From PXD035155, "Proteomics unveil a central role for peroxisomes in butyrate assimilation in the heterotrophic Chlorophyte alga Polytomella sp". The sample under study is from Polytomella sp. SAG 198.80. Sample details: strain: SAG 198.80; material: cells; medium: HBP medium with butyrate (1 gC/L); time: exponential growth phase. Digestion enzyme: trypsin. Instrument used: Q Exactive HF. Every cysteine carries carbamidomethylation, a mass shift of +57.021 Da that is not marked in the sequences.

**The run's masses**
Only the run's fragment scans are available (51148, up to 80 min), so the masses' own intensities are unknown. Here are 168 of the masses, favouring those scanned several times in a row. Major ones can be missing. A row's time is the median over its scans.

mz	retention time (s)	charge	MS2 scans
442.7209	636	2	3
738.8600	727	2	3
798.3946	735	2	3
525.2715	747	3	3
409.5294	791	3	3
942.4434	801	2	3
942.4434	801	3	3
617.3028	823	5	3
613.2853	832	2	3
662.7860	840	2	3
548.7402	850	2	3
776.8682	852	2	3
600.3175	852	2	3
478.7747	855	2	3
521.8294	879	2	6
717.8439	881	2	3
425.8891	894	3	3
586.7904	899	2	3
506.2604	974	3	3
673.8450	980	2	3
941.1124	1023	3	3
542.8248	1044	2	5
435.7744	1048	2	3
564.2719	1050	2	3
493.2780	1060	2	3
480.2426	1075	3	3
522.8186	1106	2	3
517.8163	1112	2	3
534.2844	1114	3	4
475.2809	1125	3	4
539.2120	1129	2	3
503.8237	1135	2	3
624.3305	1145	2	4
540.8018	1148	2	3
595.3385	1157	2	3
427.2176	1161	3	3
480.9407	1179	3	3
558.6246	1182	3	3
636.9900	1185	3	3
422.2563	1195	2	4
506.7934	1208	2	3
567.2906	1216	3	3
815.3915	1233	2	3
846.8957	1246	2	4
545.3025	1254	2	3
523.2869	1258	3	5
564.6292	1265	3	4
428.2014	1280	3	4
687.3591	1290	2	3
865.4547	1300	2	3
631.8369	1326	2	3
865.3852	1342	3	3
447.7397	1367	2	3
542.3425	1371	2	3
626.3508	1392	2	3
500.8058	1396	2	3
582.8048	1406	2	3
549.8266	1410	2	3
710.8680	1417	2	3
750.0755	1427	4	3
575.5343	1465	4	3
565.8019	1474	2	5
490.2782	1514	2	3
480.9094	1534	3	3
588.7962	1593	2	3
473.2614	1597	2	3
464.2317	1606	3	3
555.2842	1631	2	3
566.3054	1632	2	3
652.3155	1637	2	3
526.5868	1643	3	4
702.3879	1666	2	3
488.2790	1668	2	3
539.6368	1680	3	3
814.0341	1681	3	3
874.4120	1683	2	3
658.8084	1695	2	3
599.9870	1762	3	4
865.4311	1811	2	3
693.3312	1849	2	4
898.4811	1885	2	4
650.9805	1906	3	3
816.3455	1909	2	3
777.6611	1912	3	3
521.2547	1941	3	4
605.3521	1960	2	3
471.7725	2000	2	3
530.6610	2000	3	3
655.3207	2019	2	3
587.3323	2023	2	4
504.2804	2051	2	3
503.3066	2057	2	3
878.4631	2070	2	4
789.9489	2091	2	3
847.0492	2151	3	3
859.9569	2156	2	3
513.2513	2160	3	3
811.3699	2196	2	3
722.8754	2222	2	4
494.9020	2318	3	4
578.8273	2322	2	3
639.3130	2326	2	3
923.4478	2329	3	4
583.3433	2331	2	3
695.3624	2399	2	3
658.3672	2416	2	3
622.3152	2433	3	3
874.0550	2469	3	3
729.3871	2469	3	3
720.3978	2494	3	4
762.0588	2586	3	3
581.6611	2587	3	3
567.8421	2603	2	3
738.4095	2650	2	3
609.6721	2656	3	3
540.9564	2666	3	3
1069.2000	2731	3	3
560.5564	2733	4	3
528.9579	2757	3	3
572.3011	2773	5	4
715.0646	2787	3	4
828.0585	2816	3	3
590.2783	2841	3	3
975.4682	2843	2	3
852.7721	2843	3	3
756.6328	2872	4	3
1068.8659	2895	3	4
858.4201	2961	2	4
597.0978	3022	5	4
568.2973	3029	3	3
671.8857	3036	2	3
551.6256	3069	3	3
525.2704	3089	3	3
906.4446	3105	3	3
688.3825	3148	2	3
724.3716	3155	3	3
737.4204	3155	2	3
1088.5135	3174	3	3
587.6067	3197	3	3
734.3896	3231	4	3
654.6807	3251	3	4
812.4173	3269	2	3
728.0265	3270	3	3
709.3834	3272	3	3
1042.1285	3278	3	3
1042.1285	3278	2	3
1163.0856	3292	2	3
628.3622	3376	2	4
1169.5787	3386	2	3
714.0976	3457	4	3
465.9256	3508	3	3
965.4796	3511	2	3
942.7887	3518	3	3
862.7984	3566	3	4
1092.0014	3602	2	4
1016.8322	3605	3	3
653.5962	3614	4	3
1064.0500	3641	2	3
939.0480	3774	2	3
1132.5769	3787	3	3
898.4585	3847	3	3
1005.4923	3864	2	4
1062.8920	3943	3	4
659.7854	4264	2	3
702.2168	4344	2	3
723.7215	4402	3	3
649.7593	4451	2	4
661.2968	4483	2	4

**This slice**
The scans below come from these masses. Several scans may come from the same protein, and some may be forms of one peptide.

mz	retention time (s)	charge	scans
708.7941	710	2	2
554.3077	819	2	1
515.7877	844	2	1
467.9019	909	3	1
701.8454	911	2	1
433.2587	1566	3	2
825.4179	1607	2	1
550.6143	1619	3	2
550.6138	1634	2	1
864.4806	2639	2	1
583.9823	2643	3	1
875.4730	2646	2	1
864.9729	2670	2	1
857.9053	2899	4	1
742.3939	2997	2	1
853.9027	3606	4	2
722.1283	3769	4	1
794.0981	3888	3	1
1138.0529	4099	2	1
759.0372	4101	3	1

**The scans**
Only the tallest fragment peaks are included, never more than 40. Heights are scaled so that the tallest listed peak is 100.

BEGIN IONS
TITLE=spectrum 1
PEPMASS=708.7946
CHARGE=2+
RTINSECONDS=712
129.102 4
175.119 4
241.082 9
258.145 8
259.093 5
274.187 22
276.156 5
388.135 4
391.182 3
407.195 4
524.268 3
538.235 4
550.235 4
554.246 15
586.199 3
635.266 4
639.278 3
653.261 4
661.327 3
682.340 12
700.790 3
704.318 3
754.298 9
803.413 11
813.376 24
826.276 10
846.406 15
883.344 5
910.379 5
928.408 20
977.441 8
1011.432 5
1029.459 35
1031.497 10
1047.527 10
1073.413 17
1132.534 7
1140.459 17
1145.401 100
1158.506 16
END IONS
Peak identities: y2 +EK (276.156), y3 +D (391.182), y4 +Y (554.246), y5 +K (682.340), y6 +M (813.376), y6^2 (407.195), y7 +D (928.408), y8 +T (1029.459), y9 +E (1158.506), b2 +(ac)-SE (259.093), b3 +E (388.135), y1-H2O (129.102), y2-H2O (258.145), y10-H2O^2 (635.266), b2-H2O (241.082), b5-H2O (586.199), int(DMKY) (538.235)
Proposed peptides:
- (ac)-SEETDMKYDEK (near certain)

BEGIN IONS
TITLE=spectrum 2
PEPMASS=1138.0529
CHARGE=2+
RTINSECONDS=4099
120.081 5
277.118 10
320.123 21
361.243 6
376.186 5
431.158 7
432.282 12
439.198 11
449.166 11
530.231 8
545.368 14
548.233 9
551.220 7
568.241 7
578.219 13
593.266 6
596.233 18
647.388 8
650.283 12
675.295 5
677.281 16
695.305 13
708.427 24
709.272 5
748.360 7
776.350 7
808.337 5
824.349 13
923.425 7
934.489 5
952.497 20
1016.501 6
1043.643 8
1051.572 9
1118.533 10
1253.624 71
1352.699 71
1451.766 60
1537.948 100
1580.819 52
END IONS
Peak identities: y3 +TLK (361.243), y4 +A (432.282), y5 +L (545.368), y6 +Y (708.427), y8 +ED (952.497), y9 +V (1051.572), y11 +DS (1253.624), y12 +V (1352.699), y13 +V (1451.766), y14 +E (1580.819), b3 +FGD (320.123), b5 +FE (596.233), b6 +V (695.305), b7 +E (824.349), b8 +V (923.425), y8-H2O (934.489), b5-H2O (578.219), b6-H2O (677.281), a5 (568.241), int(FE) (277.118), int(FEV) (376.186), int(GDFE) (449.166), immonium F (120.081)
Proposed peptides:
- FGDFEVEVVDSVEDYLATLK (near certain)

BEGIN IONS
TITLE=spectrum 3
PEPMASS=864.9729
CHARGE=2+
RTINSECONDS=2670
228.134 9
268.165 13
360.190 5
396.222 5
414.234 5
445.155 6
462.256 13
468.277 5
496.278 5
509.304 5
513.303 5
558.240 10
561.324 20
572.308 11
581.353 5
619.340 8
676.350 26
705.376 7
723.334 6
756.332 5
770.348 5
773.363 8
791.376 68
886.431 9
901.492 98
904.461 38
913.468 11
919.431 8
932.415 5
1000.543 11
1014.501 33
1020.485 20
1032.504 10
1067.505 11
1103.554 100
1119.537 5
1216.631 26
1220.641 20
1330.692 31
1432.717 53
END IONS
Peak identities: y4 (462.256), y5 +V (561.324), y6 +D (676.350), y7 +N(deam) (791.376), y8 +I (904.461), y10 +AQ (1103.554), y11 +I (1216.631), y12 +N (1330.692), b5 (513.303), y7-H2O (773.363), y9-H2O (1014.501), b3-H2O (268.165), b5-NH3 (496.278), int(LN) (228.134), int(SVLN) (414.234), int(N(deam)DVD) (445.155)
Proposed peptides:
- VSVLNIAQIN(deam)DVDLSK (near certain)

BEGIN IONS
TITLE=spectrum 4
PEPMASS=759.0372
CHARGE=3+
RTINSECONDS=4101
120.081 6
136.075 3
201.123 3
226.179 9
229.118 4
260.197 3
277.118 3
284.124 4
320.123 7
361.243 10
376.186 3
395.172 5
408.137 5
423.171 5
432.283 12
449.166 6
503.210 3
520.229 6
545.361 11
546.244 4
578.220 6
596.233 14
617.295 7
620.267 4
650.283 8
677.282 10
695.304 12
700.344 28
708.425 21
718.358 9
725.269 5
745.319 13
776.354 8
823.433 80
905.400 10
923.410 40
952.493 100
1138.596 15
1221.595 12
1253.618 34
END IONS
The same neutral mass as scan 2, in a different charge state and at about the same time. The peaks in common include scan 2's b6, b8, y3, y4, y5, y6, y8 and y11.
Peak identities: y2 +LK (260.197), y3 +T (361.243), y4 +A (432.283), y5 +L (545.361), y6 +Y (708.425), y8 +ED (952.493), y10 +SV (1138.596), y11 +D (1253.618), b3 +FGD (320.123), b5 +FE (596.233), b6 +V (695.304), b8 +EV (923.410), b5-H2O (578.220), b6-H2O (677.282), b8-H2O (905.400), int(EV-CO) (201.123), int(EV) (229.118), int(FE) (277.118), int(FEV) (376.186), int(EDY) (408.137), int(GDFE) (449.166), immonium F (120.081), immonium Y (136.075)
Proposed peptides:
- FGDFEVEVVDSVEDYLATLK (near certain)

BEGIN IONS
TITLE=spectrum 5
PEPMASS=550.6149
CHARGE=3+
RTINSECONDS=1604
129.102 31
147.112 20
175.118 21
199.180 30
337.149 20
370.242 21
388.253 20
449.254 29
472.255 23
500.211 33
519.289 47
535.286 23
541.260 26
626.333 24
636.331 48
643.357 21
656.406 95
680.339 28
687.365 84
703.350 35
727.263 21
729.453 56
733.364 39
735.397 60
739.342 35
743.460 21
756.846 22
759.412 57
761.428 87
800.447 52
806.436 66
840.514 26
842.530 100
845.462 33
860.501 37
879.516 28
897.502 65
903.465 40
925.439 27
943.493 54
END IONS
Peak identities: y1 +K (147.112), y5 (535.286), y6 +T (636.331), y7 +V (735.397), y8 +A (806.436), y9 +H (943.493), y9^2 (472.255), y1-H2O (129.102), a2 (199.180)
Proposed peptides:
- LIFDAM(ox)HAVTGPYAK (very likely)

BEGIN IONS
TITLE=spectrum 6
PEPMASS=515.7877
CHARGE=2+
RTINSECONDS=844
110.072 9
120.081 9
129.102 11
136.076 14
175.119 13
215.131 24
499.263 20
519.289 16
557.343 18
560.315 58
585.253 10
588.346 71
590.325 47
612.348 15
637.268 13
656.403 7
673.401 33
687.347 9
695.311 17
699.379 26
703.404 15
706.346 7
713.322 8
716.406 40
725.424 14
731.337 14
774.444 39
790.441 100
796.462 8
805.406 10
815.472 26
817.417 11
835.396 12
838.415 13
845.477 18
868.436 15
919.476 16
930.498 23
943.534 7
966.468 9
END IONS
Peak identities: y1 +R (175.119), y6 (560.315), y7 +L (673.401), y8 +T (774.444), y9 +A (845.477)
Proposed peptides:
- GGAATLGTGIGR (likely)
- VDVQGAATLR isolated at M+1 (long shot)
More than one sequence is compatible with the scan.

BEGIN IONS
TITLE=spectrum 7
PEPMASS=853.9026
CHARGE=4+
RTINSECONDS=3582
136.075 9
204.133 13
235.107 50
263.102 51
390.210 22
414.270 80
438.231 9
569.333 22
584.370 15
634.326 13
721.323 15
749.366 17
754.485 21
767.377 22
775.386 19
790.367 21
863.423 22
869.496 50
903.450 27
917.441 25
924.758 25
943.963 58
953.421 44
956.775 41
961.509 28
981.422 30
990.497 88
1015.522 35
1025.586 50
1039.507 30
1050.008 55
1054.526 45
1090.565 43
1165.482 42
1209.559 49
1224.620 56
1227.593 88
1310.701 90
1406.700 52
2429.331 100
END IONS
Peak identities: y2 +GK (204.133), y3 +W (390.210), y5 +IM (634.326), y6 +D (749.366), y8 +LV (961.509), y9 +E (1090.565), y10 +H (1227.593), y16^2 (943.963), y18^2 +PD (1050.008), b2 +DF (263.102), a2 (235.107), immonium Y (136.075)
Proposed peptides:
- DFVPSPTFNN(deam)GHPDPNLTYAHELVDIMWGK (likely)
- DFVPSPTFN(deam)NGHPDPNLTYAHELVDIMWGK (long shot)

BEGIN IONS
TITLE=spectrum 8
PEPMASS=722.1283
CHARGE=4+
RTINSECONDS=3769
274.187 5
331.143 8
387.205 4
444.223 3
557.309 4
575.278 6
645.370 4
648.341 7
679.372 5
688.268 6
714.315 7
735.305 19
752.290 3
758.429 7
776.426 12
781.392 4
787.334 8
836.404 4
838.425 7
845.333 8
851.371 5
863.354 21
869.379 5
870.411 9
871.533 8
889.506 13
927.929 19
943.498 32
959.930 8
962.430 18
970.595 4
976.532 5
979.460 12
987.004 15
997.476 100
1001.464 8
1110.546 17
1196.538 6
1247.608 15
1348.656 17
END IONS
Peak identities: y5 (688.268), y6 +V (787.334), y8 +PI (997.476), y9 +I (1110.546), y10 +H (1247.608), y11 +T (1348.656), y14^2 +DVL (838.425), y16^2 +PI (943.498), y17^2 +S (987.004), b3 +GIC (331.143), b4 +L (444.223), b5 +L (557.309), y8-H2O (979.460), int(ICL) (387.205)
Proposed peptides:
- GICLLAGDISPIDVLTHIPIVCEDHK (very likely)

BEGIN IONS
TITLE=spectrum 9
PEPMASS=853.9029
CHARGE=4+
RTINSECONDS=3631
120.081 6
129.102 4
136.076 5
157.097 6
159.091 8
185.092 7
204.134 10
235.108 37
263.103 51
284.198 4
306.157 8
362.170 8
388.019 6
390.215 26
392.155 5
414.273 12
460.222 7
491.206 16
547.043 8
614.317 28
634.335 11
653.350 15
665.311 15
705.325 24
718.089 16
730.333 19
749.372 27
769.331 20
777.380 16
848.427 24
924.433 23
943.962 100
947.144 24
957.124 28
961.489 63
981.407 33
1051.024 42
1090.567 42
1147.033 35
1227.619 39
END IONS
Peak identities: y2 +GK (204.134), y3 +W (390.215), y5 +IM (634.335), y6 +D (749.372), y7 +V (848.427), y9 +EL (1090.567), y10 +H (1227.619), y10^2 (614.317), y16^2 (943.962), b2 +DF (263.103), b3 +V (362.170), y1-H2O (129.102), a2 (235.108), int(PS-CO) (157.097), int(PS) (185.092), int(PTFN) (460.222), immonium F (120.081), immonium Y (136.076), immonium W (159.091)
Proposed peptides:
- DFVPSPTFNN(deam)GHPDPNLTYAHELVDIMWGK (likely)
- DFVPSPTFN(deam)NGHPDPNLTYAHELVDIMWGK (long shot)
- DFVPSPTFNNGHPDPNLTYAHELVDIMWGK isolated at M+1 (long shot)
Deamidation and a 13C precursor both add about 1 Da.

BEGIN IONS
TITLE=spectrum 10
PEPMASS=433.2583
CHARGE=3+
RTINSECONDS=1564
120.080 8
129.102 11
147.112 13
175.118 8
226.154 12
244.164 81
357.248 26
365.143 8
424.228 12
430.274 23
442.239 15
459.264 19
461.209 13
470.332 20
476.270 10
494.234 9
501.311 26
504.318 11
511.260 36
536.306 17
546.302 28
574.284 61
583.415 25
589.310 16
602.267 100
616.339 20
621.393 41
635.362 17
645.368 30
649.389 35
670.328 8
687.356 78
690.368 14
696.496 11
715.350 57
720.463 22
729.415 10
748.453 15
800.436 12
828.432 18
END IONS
Peak identities: y1 +K (147.112), y2 +P (244.164), y3 +L (357.248), y4 +I (470.332), y5 +L (583.415), y6 +L (696.496), b4 (442.239), b5 +C (602.267), b6 +L (715.350), b7 +L (828.432), y1-H2O (129.102), y2-H2O (226.154), b4-H2O (424.228), a6 (687.356), a7 (800.436)
Proposed peptides:
- RPTSCLLILPK (near certain)

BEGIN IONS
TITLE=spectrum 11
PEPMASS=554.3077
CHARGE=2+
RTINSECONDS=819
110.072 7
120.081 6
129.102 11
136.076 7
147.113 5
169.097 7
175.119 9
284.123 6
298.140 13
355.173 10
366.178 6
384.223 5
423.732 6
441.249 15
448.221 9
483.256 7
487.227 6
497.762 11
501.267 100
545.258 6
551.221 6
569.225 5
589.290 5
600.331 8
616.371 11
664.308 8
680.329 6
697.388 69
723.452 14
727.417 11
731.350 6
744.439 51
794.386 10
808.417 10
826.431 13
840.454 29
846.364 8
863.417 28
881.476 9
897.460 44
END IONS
Peak identities: y1 +K (147.113), y5 (501.267), y6 +V (600.331), y7 +P (697.388), y8 +E (826.431), y9 +A (897.460), y10^2 +P (497.762), y1-H2O (129.102), y5-H2O (483.256), y8-H2O (808.417), int(PA) (169.097), int(PGE) (284.123), int(PAE) (298.140)
Proposed peptides:
- LPAEPVPGEAK (near certain)

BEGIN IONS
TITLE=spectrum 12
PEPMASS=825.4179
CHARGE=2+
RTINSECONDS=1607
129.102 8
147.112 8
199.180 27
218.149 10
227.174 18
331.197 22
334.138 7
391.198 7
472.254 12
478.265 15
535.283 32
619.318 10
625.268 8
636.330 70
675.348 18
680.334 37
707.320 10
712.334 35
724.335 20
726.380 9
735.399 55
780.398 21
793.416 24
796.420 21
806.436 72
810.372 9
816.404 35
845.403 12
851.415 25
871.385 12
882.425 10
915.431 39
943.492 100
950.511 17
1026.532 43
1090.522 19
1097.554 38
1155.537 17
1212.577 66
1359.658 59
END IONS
Same neutral mass as scan 5, at another charge and at about the same time. Shared peaks include scan 5's y1, y5, y6, y7, y8, y9 and y9^2.
Peak identities: y1 +K (147.112), y2 +A (218.149), y4 +PY (478.265), y5 +G (535.283), y6 +T (636.330), y7 +V (735.399), y8 +A (806.436), y9 +H (943.492), y9^2 (472.254), y10 +M(ox) (1090.522), y13^2 +FDA (712.334), b2 +LI (227.174), b8 (915.431), y1-H2O (129.102), y10-CH4SO (1026.532), y13-CH4SO (1359.658), y13-CH4SO^2 (680.334), b7-CH4SO (780.398), b9-CH4SO (950.511), a2 (199.180), precursor-CH4SO^2 (793.416), precursor-H2O^2 (816.404), int(FDA) (334.138)
Proposed peptides:
- LIFDAM(ox)HAVTGPYAK (near certain)

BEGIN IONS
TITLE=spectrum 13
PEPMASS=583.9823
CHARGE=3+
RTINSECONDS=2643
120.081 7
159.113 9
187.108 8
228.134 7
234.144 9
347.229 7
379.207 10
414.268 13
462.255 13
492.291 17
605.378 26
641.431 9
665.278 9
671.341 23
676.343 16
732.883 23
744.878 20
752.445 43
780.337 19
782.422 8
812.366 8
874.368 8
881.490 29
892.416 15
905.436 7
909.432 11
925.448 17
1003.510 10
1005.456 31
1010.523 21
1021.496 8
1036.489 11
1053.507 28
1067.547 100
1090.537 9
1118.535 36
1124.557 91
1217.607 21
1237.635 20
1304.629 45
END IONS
Against scan 3, this peptide measures about 20.99 Da heavier. The peaks in common include that scan's y4. Shifted by that mass: that scan's y7 to 812.366, y8 to 925.448, y10 to 1124.557, y11 to 1237.635.
Peak identities: y2 +SK (234.144), y3 +L (347.229), y4 +D (462.255), y7 +ND(na)V (812.366), y8 +I (925.448), y9 +Q (1053.507), y10 +A (1124.557), y11 +I (1237.635), y12^2 +N (676.343), y13^2 +L (732.883), y14^2 +V (782.422), b2 +VS (187.108), y9-NH3 (1036.489), a2 (159.113)
Proposed peptides:
- VSVLNIAQINDVDLSK plus a sodium ion in place of a proton (+21.982 Da), site not determined (very likely)

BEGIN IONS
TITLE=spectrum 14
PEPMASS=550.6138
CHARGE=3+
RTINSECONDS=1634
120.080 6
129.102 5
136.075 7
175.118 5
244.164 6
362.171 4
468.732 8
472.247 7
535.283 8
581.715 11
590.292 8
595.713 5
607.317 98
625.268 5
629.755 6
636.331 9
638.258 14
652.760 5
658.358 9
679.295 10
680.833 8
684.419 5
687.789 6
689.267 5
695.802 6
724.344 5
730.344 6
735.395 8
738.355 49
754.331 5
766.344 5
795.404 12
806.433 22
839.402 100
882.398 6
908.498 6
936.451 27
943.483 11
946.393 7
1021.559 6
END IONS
The same neutral mass as scan 12, in a different charge state and at about the same time. Shared peaks include scan 12's y5, y6, y7, y8, y9 and y9^2.
Peak identities: y5 (535.283), y6 +T (636.331), y7 +V (735.395), y8 +A (806.433), y9 +H (943.483), y9^2 (472.247), y1-H2O (129.102), immonium F (120.080), immonium Y (136.075)
Proposed peptides:
- LIFDAM(ox)HAVTGPYAK (very likely)
Likely co-fragmented peptide: YPTMPFSTR (2+, m/z 550.26): y1 (175.118), y5 (607.317), y6 (738.355), y7 (839.402), y8 (936.451)

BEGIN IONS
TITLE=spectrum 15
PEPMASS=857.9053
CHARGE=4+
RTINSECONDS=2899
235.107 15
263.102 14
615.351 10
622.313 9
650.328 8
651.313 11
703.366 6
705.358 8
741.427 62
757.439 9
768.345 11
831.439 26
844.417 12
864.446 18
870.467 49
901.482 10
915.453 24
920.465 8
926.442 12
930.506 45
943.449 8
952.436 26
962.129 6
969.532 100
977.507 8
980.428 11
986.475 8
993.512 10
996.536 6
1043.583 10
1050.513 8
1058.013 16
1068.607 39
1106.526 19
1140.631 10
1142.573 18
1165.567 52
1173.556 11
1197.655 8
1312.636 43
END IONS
Peak identities: y5 (650.328), y8 +LVD (977.507), y10^2 +HE (622.313), y18^2 (1058.013), b2 +DF (263.102), y16-NH3^2 (943.449), a2 (235.107)
Proposed peptides:
- DFVPSPTFNNGHPDPNLTYAHELVDIM(ox)WGK isolated at M+1 (long shot)
- DFVPSPTFNN(deam)GHPDPNLTYAHELVDIM(ox)WGK (long shot)
- DFVPSPTFN(deam)NGHPDPNLTYAHELVDIM(ox)WGK (long shot)
Deamidation and a 13C precursor both add about 1 Da.

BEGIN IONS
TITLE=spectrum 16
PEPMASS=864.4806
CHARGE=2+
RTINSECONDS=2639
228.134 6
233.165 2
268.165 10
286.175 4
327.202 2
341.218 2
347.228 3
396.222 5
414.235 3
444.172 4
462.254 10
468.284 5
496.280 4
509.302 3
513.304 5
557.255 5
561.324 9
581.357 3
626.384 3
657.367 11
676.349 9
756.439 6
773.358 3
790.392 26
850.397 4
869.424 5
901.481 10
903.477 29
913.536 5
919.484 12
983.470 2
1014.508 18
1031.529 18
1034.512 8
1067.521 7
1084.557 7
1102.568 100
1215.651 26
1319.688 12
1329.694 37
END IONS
Against scan 3, the neutral mass is about 0.98 Da lighter. Shared peaks include that scan's b5, y4, y5 and y6. Shifted by that mass: scan 3's y7 to 790.392, y8 to 903.477, y10 to 1102.568, y11 to 1215.651, y12 to 1329.694.
Peak identities: y3 +LSK (347.228), y4 +D (462.254), y5 +V (561.324), y6 +D (676.349), y7 +N (790.392), y8 +I (903.477), y9 +Q (1031.529), y10 +A (1102.568), y11 +I (1215.651), y12 +N (1329.694), b3 +VSV (286.175), b5 +LN (513.304), b6 +I (626.384), y7-NH3 (773.358), y9-NH3 (1014.508), y10-H2O (1084.557), b3-H2O (268.165), b5-NH3 (496.280), int(LN) (228.134), int(VLN) (327.202), int(LNI) (341.218), int(SVLN) (414.235), int(NDVD) (444.172)
Proposed peptides:
- VSVLNIAQINDVDLSK (near certain)

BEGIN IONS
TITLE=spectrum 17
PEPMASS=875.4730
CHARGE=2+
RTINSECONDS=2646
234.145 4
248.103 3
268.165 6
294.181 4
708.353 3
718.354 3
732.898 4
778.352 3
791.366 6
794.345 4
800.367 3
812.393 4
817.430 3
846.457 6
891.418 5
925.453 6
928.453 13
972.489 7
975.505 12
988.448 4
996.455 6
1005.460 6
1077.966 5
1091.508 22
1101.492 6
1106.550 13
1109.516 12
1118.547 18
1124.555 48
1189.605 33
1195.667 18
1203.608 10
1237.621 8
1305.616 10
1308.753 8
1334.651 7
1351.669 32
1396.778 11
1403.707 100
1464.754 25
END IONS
The same neutral mass as scan 13, at another charge and at about the same time. Shared peaks include that scan's y2, y8, y10, y11 and y13^2.
Peak identities: y2 +SK (234.145), y8 (925.453), y10 +AQ (1124.555), y11 +I (1237.621), y12 +N (1351.669), y13 +L (1464.754), y13^2 (732.898), b11 (1189.605), b13 +VD (1403.707), y7-H2O (794.345), y10-H2O (1106.550), y12-NH3 (1334.651), y15-NH3^2 (817.430), b3-H2O (268.165)
Proposed peptides:
- VSVLNIAQINDVDLSK and a sodium ion in place of a proton (+21.982 Da), position not fixed by the fragments (very likely)

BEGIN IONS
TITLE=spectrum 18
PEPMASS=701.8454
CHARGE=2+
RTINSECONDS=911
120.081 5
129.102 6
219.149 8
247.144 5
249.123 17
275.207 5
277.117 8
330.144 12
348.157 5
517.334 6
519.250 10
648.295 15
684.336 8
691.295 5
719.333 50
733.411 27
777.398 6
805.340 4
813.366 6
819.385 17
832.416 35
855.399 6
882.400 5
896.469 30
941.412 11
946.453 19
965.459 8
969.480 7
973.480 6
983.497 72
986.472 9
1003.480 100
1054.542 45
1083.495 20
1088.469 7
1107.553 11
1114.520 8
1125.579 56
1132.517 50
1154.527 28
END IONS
Peak identities: y2 +KK (275.207), y4 +IE (517.334), y6 +SE (733.411), y7 +Y (896.469), y8 +S (983.497), y9 +A (1054.542), y10 +A (1125.579), b2 +EF (277.117), b3 +A (348.157), y1-H2O (129.102), y10-H2O (1107.553), b3-H2O (330.144), a2 (249.123), immonium F (120.081)
Proposed peptides:
- EFAASYSEIEKK isolated at M+1 (near certain)

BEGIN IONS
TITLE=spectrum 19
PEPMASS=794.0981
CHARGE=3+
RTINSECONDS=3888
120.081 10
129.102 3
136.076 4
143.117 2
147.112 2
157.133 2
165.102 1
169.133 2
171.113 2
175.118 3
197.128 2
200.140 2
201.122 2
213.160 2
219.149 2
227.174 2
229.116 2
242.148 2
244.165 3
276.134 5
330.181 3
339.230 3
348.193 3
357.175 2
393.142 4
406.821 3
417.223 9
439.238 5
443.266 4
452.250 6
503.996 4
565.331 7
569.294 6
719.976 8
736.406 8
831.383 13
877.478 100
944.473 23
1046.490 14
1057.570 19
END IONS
Peak identities: y1 +K (147.112), y4 +GTF (452.250), y5 +L (565.331), y9 (877.478), y9^2 (439.238), b3 +YDN (393.142), b7 (831.383), b8 +L (944.473), b9 +L (1057.570), y1-H2O (129.102), int(LG-CO) (143.117), int(PV-CO) (169.133), int(LG) (171.113), int(PV) (197.128), int(VT) (201.122), int(VL) (213.160), int(LL) (227.174), int(GAL) (242.148), int(VTF-H2O) (330.181), int(VTF) (348.193), int(NIE) (357.175), immonium F (120.081), immonium Y (136.076)
Proposed peptides:
- YDNIEPVLLVTFVPSGALGTFK (very likely)

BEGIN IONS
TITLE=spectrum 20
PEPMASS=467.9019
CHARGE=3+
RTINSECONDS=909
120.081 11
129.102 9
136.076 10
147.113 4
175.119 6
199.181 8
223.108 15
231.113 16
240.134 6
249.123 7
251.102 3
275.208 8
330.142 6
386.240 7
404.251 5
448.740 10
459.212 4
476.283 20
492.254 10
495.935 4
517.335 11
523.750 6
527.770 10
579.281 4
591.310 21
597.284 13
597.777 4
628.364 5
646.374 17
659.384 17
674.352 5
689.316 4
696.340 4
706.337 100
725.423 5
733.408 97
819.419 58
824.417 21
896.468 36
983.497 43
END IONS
Peak identities: y1 +K (147.113), y2 +K (275.208), y3 +E (404.251), y4 +I (517.335), y5 +E (646.374), y6 +S (733.408), y7 +Y (896.468), y7^2 (448.740), y8 +S (983.497), y8^2 (492.254), y9^2 +A (527.770), y1-H2O (129.102), y3-H2O (386.240), y5-H2O (628.364), b3-H2O (330.142), a2 (249.123), int(SY-CO) (223.108), int(SY) (251.102), immonium F (120.081), immonium Y (136.076)
Proposed peptides:
- EFAASYSEIEKK (near certain)

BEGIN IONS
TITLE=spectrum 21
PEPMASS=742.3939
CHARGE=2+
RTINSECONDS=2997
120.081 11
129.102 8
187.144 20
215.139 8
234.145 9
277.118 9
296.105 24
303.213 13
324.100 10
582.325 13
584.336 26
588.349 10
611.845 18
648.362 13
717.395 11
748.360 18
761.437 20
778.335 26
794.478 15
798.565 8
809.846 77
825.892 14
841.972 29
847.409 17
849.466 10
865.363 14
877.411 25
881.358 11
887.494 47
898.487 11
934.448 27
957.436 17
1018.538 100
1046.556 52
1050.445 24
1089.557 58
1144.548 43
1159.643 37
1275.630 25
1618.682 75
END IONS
Peak identities: none made
Proposed peptides: no peptide assigned

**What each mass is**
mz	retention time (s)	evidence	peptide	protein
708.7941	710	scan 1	(ac)-SEETDMKYDEK	H/ACA ribonucleoprotein complex subunit 2 (A0A7S0VCD9)
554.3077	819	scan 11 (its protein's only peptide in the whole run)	LPAEPVPGEAK	UBX domain-containing protein (A0A7S0UN96) (rests on one peptide)
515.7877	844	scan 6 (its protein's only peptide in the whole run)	GGAATLGTGIGR (uncertain)	Uncharacterized protein (A0A7S0V7U5), if the peptide is right (rests on one peptide)
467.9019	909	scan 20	EFAASYSEIEKK	H/ACA ribonucleoprotein complex subunit 2 (A0A7S0VCD9)
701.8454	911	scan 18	EFAASYSEIEKK isolated at M+1	H/ACA ribonucleoprotein complex subunit 2 (A0A7S0VCD9)
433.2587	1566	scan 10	RPTSCLLILPK	H/ACA ribonucleoprotein complex subunit 2 (A0A7S0VCD9)
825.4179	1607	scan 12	LIFDAM(ox)HAVTGPYAK	Phosphoglucomutase (A6XGS3)
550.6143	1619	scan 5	LIFDAM(ox)HAVTGPYAK	Phosphoglucomutase (A6XGS3)
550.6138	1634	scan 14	LIFDAM(ox)HAVTGPYAK	Phosphoglucomutase (A6XGS3)
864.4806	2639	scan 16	VSVLNIAQINDVDLSK	Phosphoglucomutase (A6XGS3)
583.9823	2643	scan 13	VSVLNIAQINDVDLSK with a sodium ion in place of a proton (+21.982 Da) (unlocalised)	Phosphoglucomutase (A6XGS3)
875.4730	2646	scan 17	VSVLNIAQINDVDLSK plus a sodium ion in place of a proton (+21.982 Da), site not determined	Phosphoglucomutase (A6XGS3)
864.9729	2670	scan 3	VSVLNIAQIN(deam)DVDLSK	Phosphoglucomutase (A6XGS3)
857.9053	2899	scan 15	DFVPSPTFNNGHPDPNLTYAHELVDIM(ox)WGK isolated at M+1 (only a guess)	Phosphoglucomutase (A6XGS3), if the peptide is right
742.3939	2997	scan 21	unknown	-
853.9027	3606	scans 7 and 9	DFVPSPTFNN(deam)GHPDPNLTYAHELVDIMWGK (uncertain)	Phosphoglucomutase (A6XGS3)
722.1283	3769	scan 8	GICLLAGDISPIDVLTHIPIVCEDHK	H/ACA ribonucleoprotein complex subunit 2 (A0A7S0VCD9)
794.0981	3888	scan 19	YDNIEPVLLVTFVPSGALGTFK	Diphthine--ammonia ligase (A0A7S0YD75)
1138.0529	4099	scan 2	FGDFEVEVVDSVEDYLATLK	Phosphoglucomutase (A6XGS3)
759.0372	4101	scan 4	FGDFEVEVVDSVEDYLATLK	Phosphoglucomutase (A6XGS3)

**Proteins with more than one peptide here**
- Scans 1, 8, 10, 18 and 20: 4 peptides of H/ACA ribonucleoprotein complex subunit 2 (PPAR00522_LOCUS16426, A0A7S0VCD9, Polytomella parva). These scans cover residues 2-12, 62-87, 107-117 and 131-142 of its 150 residues.
- Scans 2, 3, 4, 5, 7, 9, 12, 13, 14, 16 and 17: 4 peptides of Phosphoglucomutase (A6XGS3, Polytomella parva). These scans cover residues 45-60, 66-85, 104-118 and 134-163 of its 167 residues. Scan 15 may belong here too.